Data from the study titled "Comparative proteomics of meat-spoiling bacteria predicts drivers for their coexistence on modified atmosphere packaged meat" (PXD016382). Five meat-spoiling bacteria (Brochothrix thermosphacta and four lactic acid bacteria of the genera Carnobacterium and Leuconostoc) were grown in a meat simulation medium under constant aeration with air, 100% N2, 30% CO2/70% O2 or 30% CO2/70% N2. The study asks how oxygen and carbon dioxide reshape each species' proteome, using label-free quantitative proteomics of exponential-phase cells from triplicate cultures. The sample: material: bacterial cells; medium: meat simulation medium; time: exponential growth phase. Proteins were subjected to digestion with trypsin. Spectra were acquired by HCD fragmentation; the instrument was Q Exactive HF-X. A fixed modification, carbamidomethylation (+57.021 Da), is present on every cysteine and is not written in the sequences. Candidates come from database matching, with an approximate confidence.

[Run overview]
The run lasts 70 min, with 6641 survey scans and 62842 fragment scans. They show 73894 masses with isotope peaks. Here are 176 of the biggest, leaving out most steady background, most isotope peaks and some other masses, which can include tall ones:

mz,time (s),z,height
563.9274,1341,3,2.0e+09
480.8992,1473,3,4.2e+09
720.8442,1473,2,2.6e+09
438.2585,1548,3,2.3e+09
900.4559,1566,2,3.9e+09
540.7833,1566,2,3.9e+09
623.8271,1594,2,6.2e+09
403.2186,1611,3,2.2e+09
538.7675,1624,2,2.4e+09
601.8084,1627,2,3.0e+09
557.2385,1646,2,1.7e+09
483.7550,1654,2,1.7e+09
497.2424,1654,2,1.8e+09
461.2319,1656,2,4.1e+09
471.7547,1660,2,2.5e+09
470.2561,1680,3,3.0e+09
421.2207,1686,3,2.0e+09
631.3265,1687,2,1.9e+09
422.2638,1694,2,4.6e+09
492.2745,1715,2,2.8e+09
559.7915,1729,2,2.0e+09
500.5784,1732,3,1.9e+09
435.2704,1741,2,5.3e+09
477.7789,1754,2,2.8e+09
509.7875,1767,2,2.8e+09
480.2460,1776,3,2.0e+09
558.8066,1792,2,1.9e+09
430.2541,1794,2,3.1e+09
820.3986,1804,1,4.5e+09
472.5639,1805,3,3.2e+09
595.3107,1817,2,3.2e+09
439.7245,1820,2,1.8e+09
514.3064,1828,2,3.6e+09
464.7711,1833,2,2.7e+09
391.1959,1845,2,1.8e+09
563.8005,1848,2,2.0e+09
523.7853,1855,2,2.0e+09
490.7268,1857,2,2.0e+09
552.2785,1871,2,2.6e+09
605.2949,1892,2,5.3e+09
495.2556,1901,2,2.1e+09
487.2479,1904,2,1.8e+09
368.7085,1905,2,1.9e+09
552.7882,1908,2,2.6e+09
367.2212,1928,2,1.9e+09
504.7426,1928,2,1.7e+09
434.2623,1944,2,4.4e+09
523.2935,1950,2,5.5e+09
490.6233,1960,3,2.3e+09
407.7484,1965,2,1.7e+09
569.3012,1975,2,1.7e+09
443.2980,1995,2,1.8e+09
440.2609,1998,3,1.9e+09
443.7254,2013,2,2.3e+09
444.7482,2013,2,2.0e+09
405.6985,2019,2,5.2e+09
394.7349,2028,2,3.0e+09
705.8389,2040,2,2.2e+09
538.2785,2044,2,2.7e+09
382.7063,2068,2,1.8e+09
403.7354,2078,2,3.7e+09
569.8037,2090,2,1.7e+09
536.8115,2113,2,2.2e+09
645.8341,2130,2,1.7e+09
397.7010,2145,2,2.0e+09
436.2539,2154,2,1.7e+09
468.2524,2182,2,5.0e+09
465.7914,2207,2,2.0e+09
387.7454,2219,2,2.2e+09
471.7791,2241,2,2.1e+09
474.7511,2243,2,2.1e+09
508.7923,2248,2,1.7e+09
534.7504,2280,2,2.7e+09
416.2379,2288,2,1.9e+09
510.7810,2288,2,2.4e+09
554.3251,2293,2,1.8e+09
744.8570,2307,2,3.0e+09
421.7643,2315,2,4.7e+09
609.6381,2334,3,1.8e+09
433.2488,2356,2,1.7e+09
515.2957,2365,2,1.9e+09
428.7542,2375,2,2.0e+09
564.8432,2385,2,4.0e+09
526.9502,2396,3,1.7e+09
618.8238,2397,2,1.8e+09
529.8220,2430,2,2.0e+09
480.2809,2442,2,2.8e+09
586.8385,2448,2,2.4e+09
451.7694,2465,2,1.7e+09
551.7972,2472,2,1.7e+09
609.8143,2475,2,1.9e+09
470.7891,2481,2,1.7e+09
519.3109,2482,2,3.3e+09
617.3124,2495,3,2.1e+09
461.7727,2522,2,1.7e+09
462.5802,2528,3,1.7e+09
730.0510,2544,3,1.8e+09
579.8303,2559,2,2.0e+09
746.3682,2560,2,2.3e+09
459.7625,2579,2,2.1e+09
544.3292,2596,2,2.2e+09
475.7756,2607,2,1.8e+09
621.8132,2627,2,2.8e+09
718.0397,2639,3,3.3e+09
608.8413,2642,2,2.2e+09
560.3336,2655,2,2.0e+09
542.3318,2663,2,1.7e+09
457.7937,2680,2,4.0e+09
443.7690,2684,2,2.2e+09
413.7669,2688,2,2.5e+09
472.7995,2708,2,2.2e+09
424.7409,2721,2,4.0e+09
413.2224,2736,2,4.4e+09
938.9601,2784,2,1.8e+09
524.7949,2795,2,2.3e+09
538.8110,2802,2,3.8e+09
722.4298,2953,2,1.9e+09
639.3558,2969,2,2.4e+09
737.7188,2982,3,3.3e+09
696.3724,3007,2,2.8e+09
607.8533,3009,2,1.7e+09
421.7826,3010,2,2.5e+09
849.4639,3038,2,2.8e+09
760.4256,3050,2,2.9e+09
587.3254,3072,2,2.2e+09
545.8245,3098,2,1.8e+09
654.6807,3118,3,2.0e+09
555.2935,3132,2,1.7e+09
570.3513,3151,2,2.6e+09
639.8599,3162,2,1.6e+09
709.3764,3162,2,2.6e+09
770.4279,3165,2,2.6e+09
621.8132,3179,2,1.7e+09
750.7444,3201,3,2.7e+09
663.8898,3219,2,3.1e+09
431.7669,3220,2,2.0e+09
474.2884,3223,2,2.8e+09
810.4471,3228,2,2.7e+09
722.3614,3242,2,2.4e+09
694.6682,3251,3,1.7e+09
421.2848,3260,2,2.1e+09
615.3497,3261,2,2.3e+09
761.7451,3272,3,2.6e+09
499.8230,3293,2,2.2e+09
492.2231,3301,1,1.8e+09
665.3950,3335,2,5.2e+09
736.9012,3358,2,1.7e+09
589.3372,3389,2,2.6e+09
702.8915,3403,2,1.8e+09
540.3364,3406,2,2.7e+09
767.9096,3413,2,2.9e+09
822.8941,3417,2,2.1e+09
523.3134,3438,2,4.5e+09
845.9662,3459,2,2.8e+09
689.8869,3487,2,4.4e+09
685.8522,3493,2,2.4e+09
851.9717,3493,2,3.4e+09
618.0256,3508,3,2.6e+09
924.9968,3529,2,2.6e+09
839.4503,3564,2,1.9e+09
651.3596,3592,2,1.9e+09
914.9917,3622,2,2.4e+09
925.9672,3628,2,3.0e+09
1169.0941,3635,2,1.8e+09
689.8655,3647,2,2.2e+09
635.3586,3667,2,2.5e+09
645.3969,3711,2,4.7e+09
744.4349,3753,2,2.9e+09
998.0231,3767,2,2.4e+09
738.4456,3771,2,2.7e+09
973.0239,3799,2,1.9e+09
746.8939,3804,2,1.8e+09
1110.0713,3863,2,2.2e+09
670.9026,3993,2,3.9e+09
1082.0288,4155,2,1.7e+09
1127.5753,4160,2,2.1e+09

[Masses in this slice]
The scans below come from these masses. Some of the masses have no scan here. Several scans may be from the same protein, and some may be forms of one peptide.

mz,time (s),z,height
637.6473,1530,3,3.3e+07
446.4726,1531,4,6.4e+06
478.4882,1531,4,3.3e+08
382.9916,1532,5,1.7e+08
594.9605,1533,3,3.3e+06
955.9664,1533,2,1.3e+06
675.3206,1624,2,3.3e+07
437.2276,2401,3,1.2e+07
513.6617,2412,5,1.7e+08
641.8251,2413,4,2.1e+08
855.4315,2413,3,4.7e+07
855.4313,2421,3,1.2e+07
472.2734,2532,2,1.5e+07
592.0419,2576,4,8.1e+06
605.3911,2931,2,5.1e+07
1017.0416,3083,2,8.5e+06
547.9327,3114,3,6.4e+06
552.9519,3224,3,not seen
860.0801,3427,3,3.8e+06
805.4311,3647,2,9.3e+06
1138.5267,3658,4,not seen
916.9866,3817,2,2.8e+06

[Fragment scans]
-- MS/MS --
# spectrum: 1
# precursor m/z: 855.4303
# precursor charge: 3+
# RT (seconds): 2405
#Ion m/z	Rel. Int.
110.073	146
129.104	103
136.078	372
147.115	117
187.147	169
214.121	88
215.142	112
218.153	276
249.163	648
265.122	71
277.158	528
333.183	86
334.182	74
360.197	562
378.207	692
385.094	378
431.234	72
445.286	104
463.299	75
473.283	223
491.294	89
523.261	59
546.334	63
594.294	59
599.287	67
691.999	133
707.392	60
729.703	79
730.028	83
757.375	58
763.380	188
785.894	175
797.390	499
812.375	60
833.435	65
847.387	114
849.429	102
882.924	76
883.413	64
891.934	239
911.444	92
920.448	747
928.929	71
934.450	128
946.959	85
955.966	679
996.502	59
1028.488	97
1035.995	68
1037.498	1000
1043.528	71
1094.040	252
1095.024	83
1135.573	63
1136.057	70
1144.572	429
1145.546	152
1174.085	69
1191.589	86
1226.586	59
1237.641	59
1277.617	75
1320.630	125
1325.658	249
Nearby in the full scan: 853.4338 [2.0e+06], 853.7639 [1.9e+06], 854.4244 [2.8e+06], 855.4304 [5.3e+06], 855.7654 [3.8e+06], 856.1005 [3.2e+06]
Peaks accounted for:
147.115 y1 +K
218.153 y2 +A
333.183 y3 +D
599.287 y5 +HE
797.390 y7 +PT
934.450 y8 +H
1191.589 y11 +GTV
1320.630 y12 +E
785.894 y14^2+ +HI
891.934 y16^2+ +PD
920.448 y17^2+ +G
955.966 y18^2+ +A
1037.498 y19^2+ +Y
1094.040 y20^2+ +I
1144.572 y21^2+ +T
763.380 y21^3+
277.158 b2 +LY
378.207 b3 +T
491.294 b4 +I
129.104 y1-H2O
882.924 y16-H2O^2+
911.444 y17-H2O^2+
946.959 y18-H2O^2+
1028.488 y19-H2O^2+
1136.057 y21-NH3^2+
360.197 b3-H2O
473.283 b4-H2O
707.392 b6-H2O
757.375 b14-H2O^2+
249.163 a2
463.299 a4
849.429 parent-H2O^3+
187.147 TI-CO internal
215.142 TI internal
265.122 YT internal
110.073 Imm-H
136.078 Imm-Y
Peptide call: LYTIYAGPDHIEGTVHPTHEDAK (prob. 99%)

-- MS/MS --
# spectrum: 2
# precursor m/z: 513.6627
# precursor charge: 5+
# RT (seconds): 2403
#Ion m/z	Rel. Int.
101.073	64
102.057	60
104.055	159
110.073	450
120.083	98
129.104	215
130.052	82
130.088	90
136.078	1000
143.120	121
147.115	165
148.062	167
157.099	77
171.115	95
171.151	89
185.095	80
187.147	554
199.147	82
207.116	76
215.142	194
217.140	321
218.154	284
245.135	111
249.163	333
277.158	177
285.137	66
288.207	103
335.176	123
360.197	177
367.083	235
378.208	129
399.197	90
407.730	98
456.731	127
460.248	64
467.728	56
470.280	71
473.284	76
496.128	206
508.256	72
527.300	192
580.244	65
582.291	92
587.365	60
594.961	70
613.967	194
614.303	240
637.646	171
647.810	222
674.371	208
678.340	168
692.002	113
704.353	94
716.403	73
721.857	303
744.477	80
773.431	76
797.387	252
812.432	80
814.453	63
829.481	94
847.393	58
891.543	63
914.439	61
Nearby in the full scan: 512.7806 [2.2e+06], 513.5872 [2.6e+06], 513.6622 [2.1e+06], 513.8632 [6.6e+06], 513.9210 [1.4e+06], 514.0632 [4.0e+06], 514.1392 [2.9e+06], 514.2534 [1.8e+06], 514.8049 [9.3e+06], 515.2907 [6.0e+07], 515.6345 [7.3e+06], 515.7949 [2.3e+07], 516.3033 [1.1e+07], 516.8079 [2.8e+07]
Same neutral mass as scan 1, in a different charge state and at about the same time. The peaks in common include scan 1's b2, b3, y1, y2 and y7.
Peaks accounted for:
147.115 y1 +K
218.154 y2 +A
797.387 y7
399.197 y7^2+
467.728 y8^2+ +H
594.961 y16^3+
613.967 y17^3+ +G
637.646 y18^3+ +A
692.002 y19^3+ +Y
277.158 b2 +LY
378.208 b3 +T
129.104 y1-H2O
130.088 y1-NH3
508.256 y9-H2O^2+
360.197 b3-H2O
473.284 b4-H2O
678.340 b12-H2O^2+
249.163 a2
187.147 TI-CO internal
215.142 TI internal
580.244 PTHED internal
102.057 Imm-E
110.073 Imm-H
136.078 Imm-Y
614.303 y17^3+ M+1
Peptide call: LYTIYAGPDHIEGTVHPTHEDAK (prob. 90%)

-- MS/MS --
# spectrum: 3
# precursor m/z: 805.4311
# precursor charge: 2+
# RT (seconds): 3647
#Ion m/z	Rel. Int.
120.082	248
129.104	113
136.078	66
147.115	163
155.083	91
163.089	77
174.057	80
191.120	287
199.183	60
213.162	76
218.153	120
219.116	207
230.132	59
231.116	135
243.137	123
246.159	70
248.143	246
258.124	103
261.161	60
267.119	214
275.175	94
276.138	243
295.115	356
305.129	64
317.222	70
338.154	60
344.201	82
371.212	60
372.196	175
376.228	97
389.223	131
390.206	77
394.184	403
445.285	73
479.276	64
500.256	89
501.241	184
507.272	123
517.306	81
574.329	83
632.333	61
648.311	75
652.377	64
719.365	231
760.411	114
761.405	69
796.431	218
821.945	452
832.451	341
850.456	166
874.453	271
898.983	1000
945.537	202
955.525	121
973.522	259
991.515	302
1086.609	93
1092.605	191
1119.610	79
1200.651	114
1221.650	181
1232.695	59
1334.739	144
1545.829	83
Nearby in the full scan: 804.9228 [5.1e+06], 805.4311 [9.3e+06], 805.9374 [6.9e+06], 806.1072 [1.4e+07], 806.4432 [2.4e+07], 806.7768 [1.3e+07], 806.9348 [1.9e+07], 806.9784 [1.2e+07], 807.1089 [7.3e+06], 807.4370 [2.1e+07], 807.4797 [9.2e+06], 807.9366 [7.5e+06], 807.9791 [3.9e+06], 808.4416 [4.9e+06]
Peaks accounted for:
147.115 y1 +K
275.175 y2 +Q
517.306 y4 +EI
632.333 y5 +D
719.365 y6 +S
832.451 y7 +L
945.537 y8 +I
1092.605 y9 +F
1221.650 y10 +E
1334.739 y11 +I
276.138 b2 +QF
389.223 b3 +I
129.104 y1-H2O
258.124 b2-H2O
371.212 b3-H2O
372.196 b3-NH3
500.256 b4-H2O
501.241 b4-NH3
648.311 b5-NH3
760.411 b6-H2O
248.143 a2
796.431 parent-H2O^2+
390.206 FIE internal
120.082 Imm-F
Peptide call: QFIEFILSDEIQK (prob. 90%)

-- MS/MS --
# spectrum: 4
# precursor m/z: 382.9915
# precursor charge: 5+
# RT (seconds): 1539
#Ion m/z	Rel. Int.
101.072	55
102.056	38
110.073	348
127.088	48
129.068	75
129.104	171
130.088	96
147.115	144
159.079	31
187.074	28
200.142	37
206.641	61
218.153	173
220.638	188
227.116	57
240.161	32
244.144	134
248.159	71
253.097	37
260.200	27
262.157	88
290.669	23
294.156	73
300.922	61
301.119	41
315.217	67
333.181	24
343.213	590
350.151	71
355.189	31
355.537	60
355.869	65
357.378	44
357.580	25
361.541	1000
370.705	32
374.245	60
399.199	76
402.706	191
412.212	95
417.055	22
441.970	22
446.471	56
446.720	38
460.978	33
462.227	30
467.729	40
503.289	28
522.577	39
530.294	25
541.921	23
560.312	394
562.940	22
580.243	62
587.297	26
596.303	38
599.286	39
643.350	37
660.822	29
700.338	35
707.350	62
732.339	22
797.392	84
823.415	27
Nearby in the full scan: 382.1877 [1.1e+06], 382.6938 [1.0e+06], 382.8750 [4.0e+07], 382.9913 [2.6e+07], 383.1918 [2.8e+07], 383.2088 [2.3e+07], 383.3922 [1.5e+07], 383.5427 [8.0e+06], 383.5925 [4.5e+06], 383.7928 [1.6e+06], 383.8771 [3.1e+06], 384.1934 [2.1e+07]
Against scan 1, this peptide measures about 653.35 Da lighter. Shared peaks include scan 1's y1, y2, y3, y5 and y7.
Peaks accounted for:
147.115 y1 +K
218.153 y2 +A
333.181 y3 +D
462.227 y4 +E
599.286 y5 +H
700.338 y6 +T
797.392 y7 +P
399.199 y7^2+
467.729 y8^2+ +H
596.303 y11^2+ +GTV
660.822 y12^2+ +E
357.378 y16^5+
129.068 b2 +AG
129.104 y1-H2O
130.088 y1-NH3
200.142 y2-H2O
587.297 y11-H2O^2+
101.072 a2
350.151 PDH internal
580.243 PTHED internal
102.056 Imm-E
110.073 Imm-H
357.580 y16^5+ M+1
Peptide call: AGPDHIEGTVHPTHEDAK (prob. 99%)

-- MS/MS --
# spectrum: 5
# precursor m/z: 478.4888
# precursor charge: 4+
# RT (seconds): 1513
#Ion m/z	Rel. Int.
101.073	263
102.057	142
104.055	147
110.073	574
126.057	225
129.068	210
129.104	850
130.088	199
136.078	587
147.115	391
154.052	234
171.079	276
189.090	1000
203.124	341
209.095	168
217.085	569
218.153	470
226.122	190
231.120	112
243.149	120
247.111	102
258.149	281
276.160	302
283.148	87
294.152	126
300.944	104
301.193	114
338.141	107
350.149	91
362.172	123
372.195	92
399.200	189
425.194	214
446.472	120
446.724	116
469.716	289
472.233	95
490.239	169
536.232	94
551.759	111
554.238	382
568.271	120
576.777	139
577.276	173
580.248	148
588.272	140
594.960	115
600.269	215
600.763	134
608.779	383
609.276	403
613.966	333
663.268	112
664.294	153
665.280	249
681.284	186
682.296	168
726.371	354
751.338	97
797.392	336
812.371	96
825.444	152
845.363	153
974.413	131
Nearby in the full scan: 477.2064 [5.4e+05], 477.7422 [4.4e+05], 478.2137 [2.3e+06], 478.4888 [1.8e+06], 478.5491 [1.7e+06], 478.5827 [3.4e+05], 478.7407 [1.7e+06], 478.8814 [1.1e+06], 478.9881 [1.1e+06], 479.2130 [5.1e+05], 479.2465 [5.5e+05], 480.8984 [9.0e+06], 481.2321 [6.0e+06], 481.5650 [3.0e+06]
Same neutral mass as scan 4, at another charge and at about the same time. Shared peaks include scan 4's b2, y1, y2, y7 and y7^2+.
Peaks accounted for:
147.115 y1 +K
218.153 y2 +A
797.392 y7
399.200 y7^2+
594.960 y16^3+
446.472 y16^4+
613.966 y17^3+ +G
129.068 b2 +AG
226.122 b3 +P
129.104 y1-H2O
130.088 y1-NH3
101.073 a2
258.149 GTV internal
350.149 PDH internal
580.248 PTHED internal
102.057 Imm-E
110.073 Imm-H
446.724 y16^4+ M+1
Peptide call: AGPDHIEGTVHPTHEDAK (prob. 75%)

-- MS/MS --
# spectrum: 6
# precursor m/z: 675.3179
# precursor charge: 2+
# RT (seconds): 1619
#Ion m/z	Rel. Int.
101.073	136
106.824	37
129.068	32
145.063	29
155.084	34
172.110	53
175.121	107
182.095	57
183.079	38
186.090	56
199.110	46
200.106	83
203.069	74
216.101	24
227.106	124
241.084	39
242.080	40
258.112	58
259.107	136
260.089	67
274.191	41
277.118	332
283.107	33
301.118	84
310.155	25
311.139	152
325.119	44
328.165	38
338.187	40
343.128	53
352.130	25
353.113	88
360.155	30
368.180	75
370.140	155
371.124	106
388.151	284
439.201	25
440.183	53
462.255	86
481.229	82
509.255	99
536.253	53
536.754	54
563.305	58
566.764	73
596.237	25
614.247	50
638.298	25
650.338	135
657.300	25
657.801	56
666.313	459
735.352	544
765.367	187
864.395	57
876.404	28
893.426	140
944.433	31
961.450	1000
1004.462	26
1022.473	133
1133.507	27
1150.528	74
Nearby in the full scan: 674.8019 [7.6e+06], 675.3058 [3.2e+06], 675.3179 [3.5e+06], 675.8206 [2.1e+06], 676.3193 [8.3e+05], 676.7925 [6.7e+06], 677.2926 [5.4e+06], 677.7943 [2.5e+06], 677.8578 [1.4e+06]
Peaks accounted for:
175.121 y1 +R
274.191 y2 +V
462.255 y4 +GM
563.305 y5 +T
650.338 y6 +S
765.367 y7 +D
893.426 y8 +Q
1022.473 y9 +E
1150.528 y10 +Q
200.106 b2 +QA
328.165 b3 +Q
876.404 y8-NH3
1004.462 y9-H2O
1133.507 y10-NH3
566.764 y10-H2O^2+
182.095 b2-H2O
183.079 b2-NH3
310.155 b3-H2O
311.139 b3-NH3
439.201 b4-H2O
440.183 b4-NH3
101.073 a1
172.110 a2
666.313 parent-H2O^2+
Peptide call: QAQEQDSTGMVR (prob. 99%)

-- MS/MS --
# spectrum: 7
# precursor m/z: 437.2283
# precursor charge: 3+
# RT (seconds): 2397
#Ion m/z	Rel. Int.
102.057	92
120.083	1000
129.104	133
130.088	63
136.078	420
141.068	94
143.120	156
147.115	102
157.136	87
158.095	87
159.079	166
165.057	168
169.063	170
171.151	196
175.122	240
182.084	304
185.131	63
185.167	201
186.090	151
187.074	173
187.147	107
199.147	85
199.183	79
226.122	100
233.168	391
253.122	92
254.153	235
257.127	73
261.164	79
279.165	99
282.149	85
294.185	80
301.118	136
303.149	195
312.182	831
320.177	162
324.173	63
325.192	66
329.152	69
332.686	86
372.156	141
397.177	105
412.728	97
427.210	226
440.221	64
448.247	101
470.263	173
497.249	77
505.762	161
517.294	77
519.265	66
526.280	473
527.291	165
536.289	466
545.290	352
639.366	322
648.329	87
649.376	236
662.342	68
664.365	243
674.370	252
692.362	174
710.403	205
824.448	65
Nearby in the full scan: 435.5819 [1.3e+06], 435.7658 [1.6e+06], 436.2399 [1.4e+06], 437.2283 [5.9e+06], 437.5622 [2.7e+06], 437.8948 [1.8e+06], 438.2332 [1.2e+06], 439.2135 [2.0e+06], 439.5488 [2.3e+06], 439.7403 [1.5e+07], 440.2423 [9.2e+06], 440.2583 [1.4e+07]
Peaks accounted for:
175.122 y1 +R
312.182 y2 +H
427.210 y3 +D
526.280 y4 +V
639.366 y5 +L
710.403 y6 +A
824.448 y7 +N
412.728 y7^2+
448.247 y8^2+ +A
505.762 y9^2+ +D
187.074 b2 +EG
158.095 y1-NH3
497.249 y9-NH3^2+
169.063 b2-H2O
282.149 b3-H2O
397.177 b4-H2O
102.057 a1
159.079 a2
257.127 ANA internal
301.118 DAN internal
372.156 DANA internal
Peptide call: EGIDANALVDHR (prob. 99%)

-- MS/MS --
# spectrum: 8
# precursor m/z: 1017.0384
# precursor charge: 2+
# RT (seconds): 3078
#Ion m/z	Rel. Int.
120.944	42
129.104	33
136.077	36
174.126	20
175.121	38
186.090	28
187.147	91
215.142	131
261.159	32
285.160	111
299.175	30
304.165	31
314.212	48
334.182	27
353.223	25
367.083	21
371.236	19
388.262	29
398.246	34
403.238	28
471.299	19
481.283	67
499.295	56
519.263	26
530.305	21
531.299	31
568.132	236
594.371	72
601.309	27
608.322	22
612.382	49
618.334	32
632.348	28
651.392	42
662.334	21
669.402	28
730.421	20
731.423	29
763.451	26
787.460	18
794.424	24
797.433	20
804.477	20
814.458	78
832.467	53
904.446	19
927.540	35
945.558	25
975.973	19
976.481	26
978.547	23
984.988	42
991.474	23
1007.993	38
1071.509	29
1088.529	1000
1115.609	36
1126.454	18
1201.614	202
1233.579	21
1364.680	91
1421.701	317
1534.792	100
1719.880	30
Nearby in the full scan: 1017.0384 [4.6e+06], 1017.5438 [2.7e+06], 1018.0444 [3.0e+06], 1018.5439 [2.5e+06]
Peaks accounted for:
175.121 y1 +R
304.165 y2 +E
403.238 y3 +V
531.299 y4 +Q
662.334 y5 +M
904.446 y7 +NQ
991.474 y8 +S
1088.529 y9 +P
1201.614 y10 +I
601.309 y10^2+
1364.680 y11 +Y
1421.701 y12 +G
1534.792 y13 +L
1719.880 y15 +GQ
215.142 b2 +TI
314.212 b3 +V
371.236 b4 +G
499.295 b5 +Q
612.382 b6 +L
669.402 b7 +G
832.467 b8 +Y
945.558 b9 +I
1071.509 y9-NH3
353.223 b4-H2O
481.283 b5-H2O
594.371 b6-H2O
651.392 b7-H2O
814.458 b8-H2O
927.540 b9-H2O
187.147 a2
471.299 a5
804.477 a8
186.090 GQ internal
285.160 VGQ internal
299.175 GQL internal
334.182 LGY internal
398.246 IVGQ internal
136.077 Imm-Y
Peptide call: TIVGQLGYIPSNQMQVER (prob. 99%)

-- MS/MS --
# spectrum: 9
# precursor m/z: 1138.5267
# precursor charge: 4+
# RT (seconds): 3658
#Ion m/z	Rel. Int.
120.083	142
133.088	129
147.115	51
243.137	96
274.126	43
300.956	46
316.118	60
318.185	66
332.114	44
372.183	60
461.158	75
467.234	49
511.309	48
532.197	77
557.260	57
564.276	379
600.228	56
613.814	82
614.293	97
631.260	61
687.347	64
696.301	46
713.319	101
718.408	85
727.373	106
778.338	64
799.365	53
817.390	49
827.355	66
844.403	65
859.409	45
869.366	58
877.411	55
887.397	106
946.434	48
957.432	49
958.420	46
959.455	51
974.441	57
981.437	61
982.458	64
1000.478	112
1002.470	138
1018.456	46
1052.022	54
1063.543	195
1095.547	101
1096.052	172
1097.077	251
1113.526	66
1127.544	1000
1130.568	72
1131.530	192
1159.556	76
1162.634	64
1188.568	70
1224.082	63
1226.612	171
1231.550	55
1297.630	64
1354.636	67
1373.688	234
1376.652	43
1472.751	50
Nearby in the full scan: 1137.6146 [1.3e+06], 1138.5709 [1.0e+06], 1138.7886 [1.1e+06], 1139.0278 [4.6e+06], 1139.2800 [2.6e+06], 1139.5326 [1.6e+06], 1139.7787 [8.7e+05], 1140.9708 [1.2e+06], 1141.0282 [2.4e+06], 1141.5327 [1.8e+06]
Peaks accounted for:
147.115 y1 +K
511.309 y4 +HNI
959.455 y7 +DM[Oxidation]W
1127.544 y9 +PA
564.276 y9^2+
1226.612 y10 +V
613.814 y10^2+
1373.688 y11 +F
687.347 y11^2+
1472.751 y12 +V
1002.470 y17^2+
1052.022 y18^2+ +V
1159.556 y20^2+ +QS
1224.082 y21^2+ +E
1297.630 y22^2+ +F
1354.636 y23^2+ +N
243.137 b2 +IE
372.183 b3 +E
557.260 b5 +GQ
614.293 b6 +G
727.373 b7 +L
887.397 b8 +C
1000.478 b9 +L
1131.530 b10 +M
1188.568 b11 +G
1063.543 y9-CH4SO
1113.526 b10-H2O
859.409 a8
274.126 LC internal
316.118 EEG internal
318.185 AVF internal
332.114 SED internal
461.158 SEDE internal
120.083 Imm-F
Peptide call: IEEGQGLCLMGPSEDNLNFEQSVSEDEAVFVPADM[Oxidation]WHNIK (prob. 90%)

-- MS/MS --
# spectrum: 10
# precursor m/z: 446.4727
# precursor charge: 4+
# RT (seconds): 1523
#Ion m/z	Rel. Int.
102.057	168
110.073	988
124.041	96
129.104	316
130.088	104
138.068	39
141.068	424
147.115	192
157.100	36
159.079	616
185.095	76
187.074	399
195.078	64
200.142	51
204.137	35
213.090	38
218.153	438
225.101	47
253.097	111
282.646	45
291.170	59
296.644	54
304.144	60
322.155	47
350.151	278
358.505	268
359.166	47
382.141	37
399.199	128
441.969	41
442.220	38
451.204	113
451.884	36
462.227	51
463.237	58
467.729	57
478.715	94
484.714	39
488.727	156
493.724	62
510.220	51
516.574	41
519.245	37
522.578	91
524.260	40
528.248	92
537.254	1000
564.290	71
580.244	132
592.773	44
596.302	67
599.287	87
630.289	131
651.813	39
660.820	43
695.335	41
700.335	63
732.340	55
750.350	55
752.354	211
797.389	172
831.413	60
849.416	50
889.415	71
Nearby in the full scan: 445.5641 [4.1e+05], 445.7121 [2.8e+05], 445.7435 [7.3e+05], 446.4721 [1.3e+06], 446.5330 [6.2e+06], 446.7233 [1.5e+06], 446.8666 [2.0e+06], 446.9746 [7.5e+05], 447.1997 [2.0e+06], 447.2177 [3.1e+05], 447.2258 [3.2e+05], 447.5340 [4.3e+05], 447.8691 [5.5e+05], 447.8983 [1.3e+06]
Relative to scan 4, this peptide measures about 128.06 Da lighter. The two peak together, so the shorter may have broken off the longer in the ion source. The peaks in common include that scan's y4, y5, y6, y7, y7^2+, y8^2+, y11^2+ and y12^2+.
Peaks accounted for:
147.115 y1 +K
218.153 y2 +A
462.227 y4 +ED
599.287 y5 +H
700.335 y6 +T
797.389 y7 +P
399.199 y7^2+
467.729 y8^2+ +H
596.302 y11^2+ +GTV
660.820 y12^2+ +E
213.090 b2 +PD
350.151 b3 +H
463.237 b4 +I
296.644 b5^2+ +E
750.350 b7 +GT
849.416 b8 +V
522.578 b14^3+
129.104 y1-H2O
130.088 y1-NH3
200.142 y2-H2O
651.813 y12-H2O^2+
195.078 b2-H2O
732.340 b7-H2O
831.413 b8-H2O
185.095 a2
322.155 a3
441.969 parent-H2O^4+
382.141 HED internal
580.244 PTHED internal
102.057 Imm-E
110.073 Imm-H
442.220 parent-H2O^4+ M+1
Peptide call: PDHIEGTVHPTHEDAK (prob. 99%)

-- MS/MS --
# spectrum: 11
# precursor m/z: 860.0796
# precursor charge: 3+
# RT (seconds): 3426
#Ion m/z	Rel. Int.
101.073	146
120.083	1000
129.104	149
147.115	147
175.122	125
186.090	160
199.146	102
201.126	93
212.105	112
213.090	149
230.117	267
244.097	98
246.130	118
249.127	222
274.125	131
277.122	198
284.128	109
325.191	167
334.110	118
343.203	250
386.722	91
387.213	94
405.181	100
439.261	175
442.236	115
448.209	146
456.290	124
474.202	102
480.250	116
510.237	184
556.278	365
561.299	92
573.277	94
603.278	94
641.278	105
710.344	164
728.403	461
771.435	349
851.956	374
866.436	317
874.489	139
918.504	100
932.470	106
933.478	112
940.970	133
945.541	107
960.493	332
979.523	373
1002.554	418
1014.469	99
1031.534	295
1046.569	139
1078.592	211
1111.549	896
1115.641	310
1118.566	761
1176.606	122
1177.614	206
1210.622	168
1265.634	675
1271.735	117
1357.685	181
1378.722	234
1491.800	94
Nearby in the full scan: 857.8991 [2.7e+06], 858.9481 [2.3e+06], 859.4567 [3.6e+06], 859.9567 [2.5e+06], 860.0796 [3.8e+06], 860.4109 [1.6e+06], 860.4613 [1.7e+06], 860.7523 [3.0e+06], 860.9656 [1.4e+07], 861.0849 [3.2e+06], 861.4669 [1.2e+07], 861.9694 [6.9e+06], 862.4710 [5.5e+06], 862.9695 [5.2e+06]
Peaks accounted for:
147.115 y1 +K
1111.549 y9
556.278 y9^2+
1210.622 y10 +V
1357.685 y11 +F
277.122 b2 +FE
405.181 b3 +Q
129.104 y1-H2O
474.202 b4-H2O
573.277 b5-H2O
249.127 a2
284.128 PAD internal
101.073 Imm-Q
120.083 Imm-F
Peptide call: FEQSVSEDEAVFVPADMWHNIK (prob. 90%)

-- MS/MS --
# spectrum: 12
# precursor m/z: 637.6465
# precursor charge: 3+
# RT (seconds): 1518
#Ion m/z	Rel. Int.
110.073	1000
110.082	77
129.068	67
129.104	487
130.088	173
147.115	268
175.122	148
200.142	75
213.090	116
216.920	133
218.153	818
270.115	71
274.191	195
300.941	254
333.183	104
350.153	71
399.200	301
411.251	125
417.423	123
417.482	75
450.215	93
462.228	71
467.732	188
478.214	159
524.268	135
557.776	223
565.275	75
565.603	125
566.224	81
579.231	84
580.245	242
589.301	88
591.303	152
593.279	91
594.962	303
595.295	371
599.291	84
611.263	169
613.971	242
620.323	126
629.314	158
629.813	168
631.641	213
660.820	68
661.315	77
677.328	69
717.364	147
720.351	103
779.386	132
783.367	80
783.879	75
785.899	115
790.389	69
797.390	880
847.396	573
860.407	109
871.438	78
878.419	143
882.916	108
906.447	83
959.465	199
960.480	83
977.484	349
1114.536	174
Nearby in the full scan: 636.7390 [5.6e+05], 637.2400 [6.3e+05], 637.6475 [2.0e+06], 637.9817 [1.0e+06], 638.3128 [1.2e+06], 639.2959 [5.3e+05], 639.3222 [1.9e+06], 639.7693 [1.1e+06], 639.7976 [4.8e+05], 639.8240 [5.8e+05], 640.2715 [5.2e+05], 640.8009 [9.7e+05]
Same neutral mass as scan 4, at another charge and at about the same time. The peaks in common include scan 4's y2, y3, y4, y5, y7, y7^2+, y8^2+ and y12^2+.
Peaks accounted for:
147.115 y1 +K
218.153 y2 +A
333.183 y3 +D
462.228 y4 +E
599.291 y5 +H
797.390 y7 +PT
399.200 y7^2+
467.732 y8^2+ +H
660.820 y12^2+
717.364 y13^2+ +I
785.899 y14^2+ +H
594.962 y16^3+ +PD
613.971 y17^3+ +G
129.068 b2 +AG
478.214 b5 +PDH
591.303 b6 +I
878.419 b9 +EGT
977.484 b10 +V
1114.536 b11 +H
557.776 b11^2+
847.396 b16^2+
882.916 b17^2+ +A
129.104 y1-H2O
130.088 y1-NH3
200.142 y2-H2O
779.386 y7-H2O
860.407 b9-H2O
959.465 b10-H2O
450.215 a5
631.641 parent-H2O^3+
213.090 PD internal
270.115 GPD internal
350.153 PDH internal
580.245 PTHED internal
110.073 Imm-H
595.295 y16^3+ M+1
Peptide call: AGPDHIEGTVHPTHEDAK (prob. 99%)

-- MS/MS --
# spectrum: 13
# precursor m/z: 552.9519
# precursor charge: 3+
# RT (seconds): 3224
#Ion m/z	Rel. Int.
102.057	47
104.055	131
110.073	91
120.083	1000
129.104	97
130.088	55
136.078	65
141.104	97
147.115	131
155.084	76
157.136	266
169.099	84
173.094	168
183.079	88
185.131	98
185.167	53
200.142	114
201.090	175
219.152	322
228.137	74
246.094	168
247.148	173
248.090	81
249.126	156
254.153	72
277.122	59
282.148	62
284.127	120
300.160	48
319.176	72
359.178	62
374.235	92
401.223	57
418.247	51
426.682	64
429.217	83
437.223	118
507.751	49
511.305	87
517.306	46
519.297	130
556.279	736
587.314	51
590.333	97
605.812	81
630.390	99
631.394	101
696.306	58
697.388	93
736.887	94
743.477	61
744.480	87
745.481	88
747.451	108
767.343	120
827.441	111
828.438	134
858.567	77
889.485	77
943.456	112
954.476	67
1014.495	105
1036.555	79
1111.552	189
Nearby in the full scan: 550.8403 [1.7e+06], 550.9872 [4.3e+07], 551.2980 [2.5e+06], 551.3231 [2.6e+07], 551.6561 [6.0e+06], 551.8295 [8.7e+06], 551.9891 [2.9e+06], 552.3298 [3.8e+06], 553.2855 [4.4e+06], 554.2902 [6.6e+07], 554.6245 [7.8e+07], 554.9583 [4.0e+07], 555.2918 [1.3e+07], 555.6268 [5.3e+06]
Against scan 11, the neutral mass is about 921.38 Da lighter. Shared peaks include that scan's y1, y9 and y9^2+.
Peaks accounted for:
147.115 y1 +K
511.305 y4 +HNI
697.388 y5 +W
943.456 y7 +DM
1014.495 y8 +A
507.751 y8^2+
1111.552 y9 +P
556.279 y9^2+
605.812 y10^2+ +V
201.090 b2 +EA
300.160 b3 +V
129.104 y1-H2O
130.088 y1-NH3
183.079 b2-H2O
282.148 b3-H2O
429.217 b4-H2O
102.057 a1
173.094 a2
141.104 PA-CO internal
169.099 PA internal
200.142 NI-CO internal
219.152 VF-CO internal
228.137 NI internal
247.148 VF internal
284.127 PAD internal
104.055 Imm-M
110.073 Imm-H
120.083 Imm-F
Peptide call: EAVFVPADMWHNIK (prob. 99%)

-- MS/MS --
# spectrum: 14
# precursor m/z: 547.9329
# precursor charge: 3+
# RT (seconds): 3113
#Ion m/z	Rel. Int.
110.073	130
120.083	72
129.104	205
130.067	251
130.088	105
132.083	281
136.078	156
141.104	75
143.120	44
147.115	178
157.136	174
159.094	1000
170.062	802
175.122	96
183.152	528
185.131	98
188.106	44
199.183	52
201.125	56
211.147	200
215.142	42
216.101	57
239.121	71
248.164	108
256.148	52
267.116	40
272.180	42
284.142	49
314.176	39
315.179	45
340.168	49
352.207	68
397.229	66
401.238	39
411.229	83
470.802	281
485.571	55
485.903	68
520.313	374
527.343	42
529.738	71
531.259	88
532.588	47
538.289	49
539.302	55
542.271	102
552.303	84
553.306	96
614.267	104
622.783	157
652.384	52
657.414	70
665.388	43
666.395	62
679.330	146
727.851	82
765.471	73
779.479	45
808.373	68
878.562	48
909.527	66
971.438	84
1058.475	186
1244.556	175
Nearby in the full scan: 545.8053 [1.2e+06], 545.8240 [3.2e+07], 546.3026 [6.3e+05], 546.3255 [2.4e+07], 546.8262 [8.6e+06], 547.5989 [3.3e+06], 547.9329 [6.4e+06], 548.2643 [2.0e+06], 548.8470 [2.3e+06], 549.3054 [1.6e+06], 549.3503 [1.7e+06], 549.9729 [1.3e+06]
Peaks accounted for:
147.115 y1 +K
248.164 y2 +T
411.229 y3 +Y
542.271 y4 +M
679.330 y5 +H
340.168 y5^2+
808.373 y6 +E
971.438 y7 +Y
1058.475 y8 +S
529.738 y8^2+
1244.556 y9 +W
622.783 y9^2+
727.851 y11^2+ +PI
485.571 y11^3+
284.142 b2 +WP
397.229 b3 +I
129.104 y1-H2O
130.088 y1-NH3
614.267 y9-NH3^2+
256.148 a2
110.073 Imm-H
136.078 Imm-Y
159.094 Imm-W
485.903 y11^3+ M+1
Peptide call: WPIWSYEHMYTK picked at isotope +1 (prob. 99%)

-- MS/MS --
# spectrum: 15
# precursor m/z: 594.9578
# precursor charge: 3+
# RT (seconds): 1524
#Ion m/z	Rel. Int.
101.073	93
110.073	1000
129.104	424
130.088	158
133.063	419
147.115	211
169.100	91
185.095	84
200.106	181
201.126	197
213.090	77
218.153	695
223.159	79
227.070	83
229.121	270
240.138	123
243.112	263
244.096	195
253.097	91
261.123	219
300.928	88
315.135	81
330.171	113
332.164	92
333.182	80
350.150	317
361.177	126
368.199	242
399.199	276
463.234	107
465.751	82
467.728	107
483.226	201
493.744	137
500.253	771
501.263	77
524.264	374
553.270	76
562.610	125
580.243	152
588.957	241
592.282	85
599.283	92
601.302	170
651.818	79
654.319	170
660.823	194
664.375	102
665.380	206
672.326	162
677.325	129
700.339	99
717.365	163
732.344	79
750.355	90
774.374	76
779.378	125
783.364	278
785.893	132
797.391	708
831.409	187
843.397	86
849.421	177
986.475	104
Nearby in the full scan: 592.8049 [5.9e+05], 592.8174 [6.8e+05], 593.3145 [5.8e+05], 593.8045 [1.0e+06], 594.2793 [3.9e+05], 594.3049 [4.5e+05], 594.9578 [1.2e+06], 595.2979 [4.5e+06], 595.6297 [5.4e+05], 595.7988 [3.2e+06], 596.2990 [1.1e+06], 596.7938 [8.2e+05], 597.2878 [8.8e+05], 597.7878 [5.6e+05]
The same neutral mass as scan 10, in a different charge state and at about the same time. Recurring here: that scan's y1, y2, y5, y6, y7, y7^2+, y8^2+ and y12^2+.
Peaks accounted for:
147.115 y1 +K
218.153 y2 +A
333.182 y3 +D
599.283 y5 +HE
700.339 y6 +T
797.391 y7 +P
399.199 y7^2+
467.728 y8^2+ +H
660.823 y12^2+
717.365 y13^2+ +I
785.893 y14^2+ +H
524.264 y14^3+
562.610 y15^3+ +D
213.090 b2 +PD
350.150 b3 +H
463.234 b4 +I
592.282 b5 +E
750.355 b7 +GT
849.421 b8 +V
986.475 b9 +H
493.744 b9^2+
783.364 b14^2+
129.104 y1-H2O
130.088 y1-NH3
201.126 y2-NH3
779.378 y7-H2O
651.818 y12-H2O^2+
732.344 b7-H2O
831.409 b8-H2O
185.095 a2
588.957 parent-H2O^3+
253.097 DH internal
580.243 PTHED internal
110.073 Imm-H
Peptide call: PDHIEGTVHPTHEDAK (prob. 99%)

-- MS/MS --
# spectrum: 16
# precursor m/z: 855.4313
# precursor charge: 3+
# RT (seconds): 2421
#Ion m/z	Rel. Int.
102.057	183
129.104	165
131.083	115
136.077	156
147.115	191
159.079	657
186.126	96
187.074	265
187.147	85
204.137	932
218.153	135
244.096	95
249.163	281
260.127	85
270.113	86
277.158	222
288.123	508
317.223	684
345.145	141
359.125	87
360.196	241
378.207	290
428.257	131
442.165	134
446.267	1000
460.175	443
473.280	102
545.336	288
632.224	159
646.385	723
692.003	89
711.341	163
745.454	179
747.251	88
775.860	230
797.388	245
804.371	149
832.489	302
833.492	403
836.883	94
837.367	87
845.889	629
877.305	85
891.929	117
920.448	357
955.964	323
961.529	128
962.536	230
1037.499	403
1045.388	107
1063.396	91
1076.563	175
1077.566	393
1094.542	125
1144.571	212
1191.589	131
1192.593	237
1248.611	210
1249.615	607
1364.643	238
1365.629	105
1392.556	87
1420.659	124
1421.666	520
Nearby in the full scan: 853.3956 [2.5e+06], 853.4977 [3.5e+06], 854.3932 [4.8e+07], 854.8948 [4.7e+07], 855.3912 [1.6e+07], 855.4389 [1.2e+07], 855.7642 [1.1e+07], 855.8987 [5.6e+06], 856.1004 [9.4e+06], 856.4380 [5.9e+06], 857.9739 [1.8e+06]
The same precursor as scan 1 and at about the same time. Recurring here: scan 1's y2, y7, y11, y16^2+, y17^2+, y18^2+, y19^2+ and y21^2+.
Peaks accounted for:
147.115 y1 +K
218.153 y2 +A
797.388 y7
1191.589 y11
891.929 y16^2+
920.448 y17^2+ +G
955.964 y18^2+ +A
1037.499 y19^2+ +Y
1144.571 y21^2+ +TI
277.158 b2 +LY
378.207 b3 +T
129.104 y1-H2O
360.196 b3-H2O
473.280 b4-H2O
249.163 a2
270.113 GPD internal
102.057 Imm-E
136.077 Imm-Y
Peptide call: LYTIYAGPDHIEGTVHPTHEDAK (prob. 90%)
Probable co-eluting peptide: TGEGDGDDESVTVELGK, charge 2, m/z 854.39; its peaks: b2 159.079, y2 204.137, b3 288.123, y3 317.223, b4 345.145, y4 446.267, b5 460.175, y5 545.336, b7 632.224, y6 646.385, y7 745.454, b8 747.251, y8 832.489, y9 961.529, y10 1076.563, y12 1248.611, y14 1420.659

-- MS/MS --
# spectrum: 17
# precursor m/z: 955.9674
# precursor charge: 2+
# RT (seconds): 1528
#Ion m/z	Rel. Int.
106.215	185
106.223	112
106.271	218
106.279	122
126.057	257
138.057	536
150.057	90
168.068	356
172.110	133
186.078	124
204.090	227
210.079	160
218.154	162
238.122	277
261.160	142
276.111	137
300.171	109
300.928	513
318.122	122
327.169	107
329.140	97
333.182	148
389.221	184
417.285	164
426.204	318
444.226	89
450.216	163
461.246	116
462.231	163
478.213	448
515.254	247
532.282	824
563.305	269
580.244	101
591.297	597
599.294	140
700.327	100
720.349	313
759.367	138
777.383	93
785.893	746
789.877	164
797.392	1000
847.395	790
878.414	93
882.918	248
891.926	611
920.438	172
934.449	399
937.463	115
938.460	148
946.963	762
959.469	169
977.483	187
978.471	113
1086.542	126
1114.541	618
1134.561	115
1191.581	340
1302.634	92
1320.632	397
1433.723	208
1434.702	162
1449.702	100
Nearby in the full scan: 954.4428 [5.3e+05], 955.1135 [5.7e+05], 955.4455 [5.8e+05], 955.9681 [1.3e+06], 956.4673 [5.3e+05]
Same neutral mass as scan 4, in a different charge state and at about the same time. The peaks in common include that scan's y2, y3, y4, y5, y6 and y7.
Peaks accounted for:
218.154 y2 +AK
333.182 y3 +D
462.231 y4 +E
599.294 y5 +H
700.327 y6 +T
797.392 y7 +P
934.449 y8 +H
1134.561 y10 +TV
1191.581 y11 +G
1320.632 y12 +E
1433.723 y13 +I
785.893 y14^2+ +H
891.926 y16^2+ +PD
920.438 y17^2+ +G
478.213 b5
591.297 b6 +I
720.349 b7 +E
878.414 b9 +GT
977.483 b10 +V
1114.541 b11 +H
1449.702 b14 +PTH
789.877 b15^2+ +E
847.395 b16^2+ +D
882.918 b17^2+ +A
1302.634 y12-H2O
777.383 y14-NH3^2+
959.469 b10-H2O
450.216 a5
563.305 a6
1086.542 a11
946.963 parent-H2O^2+
580.244 PTHED internal
Peptide call: AGPDHIEGTVHPTHEDAK (prob. 99%)

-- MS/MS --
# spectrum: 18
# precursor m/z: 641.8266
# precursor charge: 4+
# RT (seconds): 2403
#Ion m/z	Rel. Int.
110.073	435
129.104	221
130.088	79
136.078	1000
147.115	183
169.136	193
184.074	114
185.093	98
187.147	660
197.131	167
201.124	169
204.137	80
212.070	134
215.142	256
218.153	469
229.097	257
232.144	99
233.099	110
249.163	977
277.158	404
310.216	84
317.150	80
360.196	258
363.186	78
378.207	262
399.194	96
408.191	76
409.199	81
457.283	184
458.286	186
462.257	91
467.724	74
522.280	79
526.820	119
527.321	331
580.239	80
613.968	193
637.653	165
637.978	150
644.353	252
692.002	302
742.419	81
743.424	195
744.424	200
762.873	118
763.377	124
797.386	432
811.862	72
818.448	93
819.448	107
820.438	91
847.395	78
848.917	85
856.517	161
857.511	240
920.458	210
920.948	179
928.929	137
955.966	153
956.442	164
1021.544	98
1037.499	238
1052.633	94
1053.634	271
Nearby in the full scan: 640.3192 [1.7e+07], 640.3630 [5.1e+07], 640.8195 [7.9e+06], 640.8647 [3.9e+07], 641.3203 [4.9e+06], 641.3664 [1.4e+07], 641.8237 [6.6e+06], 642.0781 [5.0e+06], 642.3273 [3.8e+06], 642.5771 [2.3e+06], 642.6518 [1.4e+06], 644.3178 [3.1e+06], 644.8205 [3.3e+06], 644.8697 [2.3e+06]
The same neutral mass as scan 2, in a different charge state and at about the same time. Shared peaks include scan 2's b3, y1, y2, y7, y7^2+, y8^2+, y17^3+ and y19^3+.
Peaks accounted for:
147.115 y1 +K
218.153 y2 +A
797.386 y7
399.194 y7^2+
467.724 y8^2+ +H
613.968 y17^3+
955.966 y18^2+ +A
1037.499 y19^2+ +Y
692.002 y19^3+
763.377 y21^3+ +TI
277.158 b2 +LY
378.207 b3 +T
129.104 y1-H2O
130.088 y1-NH3
201.124 y2-NH3
360.196 b3-H2O
249.163 a2
187.147 TI-CO internal
197.131 TI-H2O internal
215.142 TI internal
110.073 Imm-H
136.078 Imm-Y
Peptide call: LYTIYAGPDHIEGTVHPTHEDAK (prob. 90%)

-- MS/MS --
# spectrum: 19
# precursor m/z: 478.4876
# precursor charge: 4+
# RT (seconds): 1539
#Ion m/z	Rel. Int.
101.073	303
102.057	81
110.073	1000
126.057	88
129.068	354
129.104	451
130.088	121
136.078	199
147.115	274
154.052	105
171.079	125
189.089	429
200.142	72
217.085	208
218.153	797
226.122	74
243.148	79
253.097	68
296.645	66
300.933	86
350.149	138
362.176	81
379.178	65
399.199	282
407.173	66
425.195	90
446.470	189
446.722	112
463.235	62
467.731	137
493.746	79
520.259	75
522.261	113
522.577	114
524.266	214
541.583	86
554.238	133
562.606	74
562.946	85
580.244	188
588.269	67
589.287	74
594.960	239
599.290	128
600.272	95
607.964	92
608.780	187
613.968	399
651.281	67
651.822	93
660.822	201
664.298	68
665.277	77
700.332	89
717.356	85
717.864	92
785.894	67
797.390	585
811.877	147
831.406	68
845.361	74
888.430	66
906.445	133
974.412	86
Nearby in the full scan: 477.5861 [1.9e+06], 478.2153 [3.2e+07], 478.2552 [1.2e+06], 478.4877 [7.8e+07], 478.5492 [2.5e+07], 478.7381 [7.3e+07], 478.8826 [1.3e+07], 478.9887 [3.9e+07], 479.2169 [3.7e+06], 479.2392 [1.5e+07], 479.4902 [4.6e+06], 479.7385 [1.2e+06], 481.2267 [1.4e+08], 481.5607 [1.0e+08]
Same neutral mass as scan 4, at another charge and at about the same time. Shared peaks include scan 4's y1, y2, y5, y6, y7, y7^2+, y8^2+ and y12^2+.
Peaks accounted for:
147.115 y1 +K
218.153 y2 +A
599.290 y5 +HED
700.332 y6 +T
797.390 y7 +P
399.199 y7^2+
467.731 y8^2+ +H
660.822 y12^2+
785.894 y14^2+ +HI
524.266 y14^3+
562.606 y15^3+ +D
594.960 y16^3+ +P
446.470 y16^4+
613.968 y17^3+ +G
129.068 b2 +AG
226.122 b3 +P
129.104 y1-H2O
130.088 y1-NH3
200.142 y2-H2O
651.822 y12-H2O^2+
101.073 a2
253.097 DH internal
350.149 PDH internal
407.173 GPDH internal
463.235 PDHI internal
580.244 PTHED internal
651.281 PTHEDA internal
102.057 Imm-E
110.073 Imm-H
446.722 y16^4+ M+1
562.946 y15^3+ M+1
Peptide call: AGPDHIEGTVHPTHEDAK (prob. 99%)

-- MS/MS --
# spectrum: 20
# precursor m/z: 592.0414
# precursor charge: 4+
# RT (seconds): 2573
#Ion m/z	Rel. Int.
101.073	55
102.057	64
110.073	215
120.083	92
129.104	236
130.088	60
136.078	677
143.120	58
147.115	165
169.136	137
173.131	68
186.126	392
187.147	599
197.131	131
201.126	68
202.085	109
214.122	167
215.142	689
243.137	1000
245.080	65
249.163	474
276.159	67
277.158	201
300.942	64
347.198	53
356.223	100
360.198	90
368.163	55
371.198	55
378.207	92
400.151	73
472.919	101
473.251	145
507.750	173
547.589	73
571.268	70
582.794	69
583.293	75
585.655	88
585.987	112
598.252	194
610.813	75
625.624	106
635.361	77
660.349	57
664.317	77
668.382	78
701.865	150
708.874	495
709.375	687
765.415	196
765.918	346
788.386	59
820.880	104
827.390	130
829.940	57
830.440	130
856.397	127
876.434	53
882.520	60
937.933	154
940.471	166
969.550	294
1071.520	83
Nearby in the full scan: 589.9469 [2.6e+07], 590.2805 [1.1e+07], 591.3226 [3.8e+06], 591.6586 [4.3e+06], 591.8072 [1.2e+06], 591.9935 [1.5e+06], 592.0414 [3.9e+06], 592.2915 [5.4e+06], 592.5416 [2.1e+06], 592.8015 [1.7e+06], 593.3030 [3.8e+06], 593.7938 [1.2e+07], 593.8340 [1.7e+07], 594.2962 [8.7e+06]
Compared with scan 1, this peptide measures about 199.13 Da lighter. The peaks in common include scan 1's b2 and b3. Shifted by that mass, divided by the ion's charge: that scan's y5 to 400.151 (y3 here), y7 to 598.252 (y5 here), y17^2+ to 820.880 (y15^2+ here), y18^2+ to 856.397 (y16^2+ here), y19^2+ to 937.933 (y17^2+ here).
Peaks accounted for:
400.151 y3 +HED
598.252 y5 +PT
368.163 y6^2+ +H
820.880 y15^2+
547.589 y15^3+
856.397 y16^2+ +A
571.268 y16^3+
937.933 y17^2+ +Y
625.624 y17^3+
277.158 b2 +LY
378.207 b3 +T
245.080 y2-H2O
360.198 b3-H2O
249.163 a2
102.057 Imm-E
110.073 Imm-H
136.078 Imm-Y
Peptide call: LYTIYAGPDHIEGTVHPTHED (prob. 90%)

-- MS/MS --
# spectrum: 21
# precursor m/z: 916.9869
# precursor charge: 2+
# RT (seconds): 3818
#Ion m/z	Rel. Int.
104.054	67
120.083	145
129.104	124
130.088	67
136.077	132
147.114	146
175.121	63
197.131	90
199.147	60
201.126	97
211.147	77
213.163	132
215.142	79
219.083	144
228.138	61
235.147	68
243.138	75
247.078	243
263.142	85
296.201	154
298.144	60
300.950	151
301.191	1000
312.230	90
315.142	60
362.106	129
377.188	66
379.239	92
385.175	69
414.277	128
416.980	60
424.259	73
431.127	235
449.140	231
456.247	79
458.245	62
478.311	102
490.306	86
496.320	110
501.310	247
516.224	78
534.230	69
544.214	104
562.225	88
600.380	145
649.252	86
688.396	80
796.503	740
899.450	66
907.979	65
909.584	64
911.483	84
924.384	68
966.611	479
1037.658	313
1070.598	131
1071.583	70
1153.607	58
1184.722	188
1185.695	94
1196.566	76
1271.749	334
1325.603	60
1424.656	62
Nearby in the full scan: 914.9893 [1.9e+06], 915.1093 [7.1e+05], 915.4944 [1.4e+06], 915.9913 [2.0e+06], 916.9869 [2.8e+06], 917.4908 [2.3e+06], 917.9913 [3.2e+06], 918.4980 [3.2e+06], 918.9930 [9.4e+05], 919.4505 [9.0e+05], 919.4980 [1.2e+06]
Peaks accounted for:
147.114 y1 +K
301.191 y3 +PG
414.277 y4 +L
501.310 y5 +S
600.380 y6 +V
796.503 y8 +PV
909.584 y9 +I
966.611 y10 +G
1037.658 y11 +A
1184.722 y12 +F
1271.749 y13 +S
247.078 b2 +DM
362.106 b3 +D
449.140 b4 +S
562.225 b5 +L
649.252 b6 +S
924.384 b9 +FAG
129.104 y1-H2O
130.088 y1-NH3
431.127 b4-H2O
544.214 b5-H2O
219.083 a2
534.230 a5
907.979 parent-H2O^2+
197.131 PV internal
199.147 VV internal
201.126 SL internal
211.147 IP internal
296.201 PVV internal
496.320 PVVSL internal
104.054 Imm-M
120.083 Imm-F
Peptide call: DMDSLSFAGIPVVSLPGK (prob. 99%)

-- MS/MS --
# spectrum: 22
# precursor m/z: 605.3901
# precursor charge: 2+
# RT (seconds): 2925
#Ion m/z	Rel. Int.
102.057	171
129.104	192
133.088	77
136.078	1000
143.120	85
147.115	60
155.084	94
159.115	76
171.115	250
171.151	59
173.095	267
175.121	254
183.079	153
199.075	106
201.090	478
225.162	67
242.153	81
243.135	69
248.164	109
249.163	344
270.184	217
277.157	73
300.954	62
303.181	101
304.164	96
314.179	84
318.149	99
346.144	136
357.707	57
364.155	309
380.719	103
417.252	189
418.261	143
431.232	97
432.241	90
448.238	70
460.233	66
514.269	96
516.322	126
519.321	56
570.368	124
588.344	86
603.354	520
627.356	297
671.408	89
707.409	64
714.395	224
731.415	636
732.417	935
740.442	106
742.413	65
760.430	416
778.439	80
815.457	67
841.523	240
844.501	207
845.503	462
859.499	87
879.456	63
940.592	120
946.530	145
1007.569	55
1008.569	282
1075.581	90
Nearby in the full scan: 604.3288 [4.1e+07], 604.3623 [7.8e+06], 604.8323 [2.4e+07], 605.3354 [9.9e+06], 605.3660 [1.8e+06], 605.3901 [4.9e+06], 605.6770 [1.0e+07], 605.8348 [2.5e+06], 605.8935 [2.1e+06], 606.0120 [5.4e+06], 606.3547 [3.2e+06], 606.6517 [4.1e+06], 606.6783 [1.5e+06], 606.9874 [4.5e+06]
Peaks accounted for:
147.115 y1 +K
570.368 y5
841.523 y8 +GIT
940.592 y9 +V
171.115 b2 +VA
270.184 b3 +V
129.104 y1-H2O
143.120 a2
Peptide call: VAVVGITPIVNK (prob. 90%)

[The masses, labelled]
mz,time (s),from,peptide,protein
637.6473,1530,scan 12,AGPDHIEGTVHPTHEDAK,Cupin type-2 domain-containing protein (A0A1Z5AYQ9)
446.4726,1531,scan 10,PDHIEGTVHPTHEDAK,Cupin type-2 domain-containing protein (A0A1Z5AYQ9)
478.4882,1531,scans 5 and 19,AGPDHIEGTVHPTHEDAK,Cupin type-2 domain-containing protein (A0A1Z5AYQ9)
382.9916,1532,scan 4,AGPDHIEGTVHPTHEDAK,Cupin type-2 domain-containing protein (A0A1Z5AYQ9)
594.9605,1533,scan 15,PDHIEGTVHPTHEDAK,Cupin type-2 domain-containing protein (A0A1Z5AYQ9)
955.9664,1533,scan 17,AGPDHIEGTVHPTHEDAK,Cupin type-2 domain-containing protein (A0A1Z5AYQ9)
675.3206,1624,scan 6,QAQEQDSTGMVR,Phosphate-binding protein (A0AAW9JTA4)
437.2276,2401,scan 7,EGIDANALVDHR,Phosphate-binding protein (A0AAW9JTA4)
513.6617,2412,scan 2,LYTIYAGPDHIEGTVHPTHEDAK,Cupin type-2 domain-containing protein (A0A1Z5AYQ9)
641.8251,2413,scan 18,LYTIYAGPDHIEGTVHPTHEDAK,Cupin type-2 domain-containing protein (A0A1Z5AYQ9)
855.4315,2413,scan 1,LYTIYAGPDHIEGTVHPTHEDAK,Cupin type-2 domain-containing protein (A0A1Z5AYQ9)
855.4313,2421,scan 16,LYTIYAGPDHIEGTVHPTHEDAK,Cupin type-2 domain-containing protein (A0A1Z5AYQ9)
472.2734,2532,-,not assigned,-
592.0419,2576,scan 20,LYTIYAGPDHIEGTVHPTHED,Cupin type-2 domain-containing protein (A0A1Z5AYQ9)
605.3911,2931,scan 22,VAVVGITPIVNK,Phosphate-binding protein (A0AAW9JTA4)
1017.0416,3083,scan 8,TIVGQLGYIPSNQMQVER,Phosphate-binding protein (A0AAW9JTA4)
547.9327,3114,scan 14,WPIWSYEHMYTK picked at isotope +1,Phosphate-binding protein (A0AAW9JTA4)
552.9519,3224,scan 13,EAVFVPADMWHNIK,Cupin type-2 domain-containing protein (A0A1Z5AYQ9)
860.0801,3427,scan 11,FEQSVSEDEAVFVPADMWHNIK,Cupin type-2 domain-containing protein (A0A1Z5AYQ9)
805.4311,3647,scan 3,QFIEFILSDEIQK,Phosphate-binding protein (A0AAW9JTA4)
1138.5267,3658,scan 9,IEEGQGLCLMGPSEDNLNFEQSVSEDEAVFVPADM[Oxidation]WHNIK,Cupin type-2 domain-containing protein (A0A1Z5AYQ9)
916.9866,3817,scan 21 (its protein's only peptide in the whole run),DMDSLSFAGIPVVSLPGK,YafY family protein (A0AAW9K331) (rests on one peptide)

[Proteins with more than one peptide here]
- Scans 1, 2, 4, 9, 10, 11, 12, 13, 15, 16, 17, 18, 19 and 20: 7 peptides of Cupin type-2 domain-containing protein (BN424_mp0067, A0A1Z5AYQ9). These scans cover residues 64-103 and 112-134 of its 135 residues. Scan 5 may belong here too.
- Scans 3, 6, 7, 8, 14 and 22: 6 peptides of Phosphate-binding protein (RAK27_08875, A0AAW9JTA4). These scans cover residues 90-113, 173-184, 226-237 and 246-276 of its 285 residues.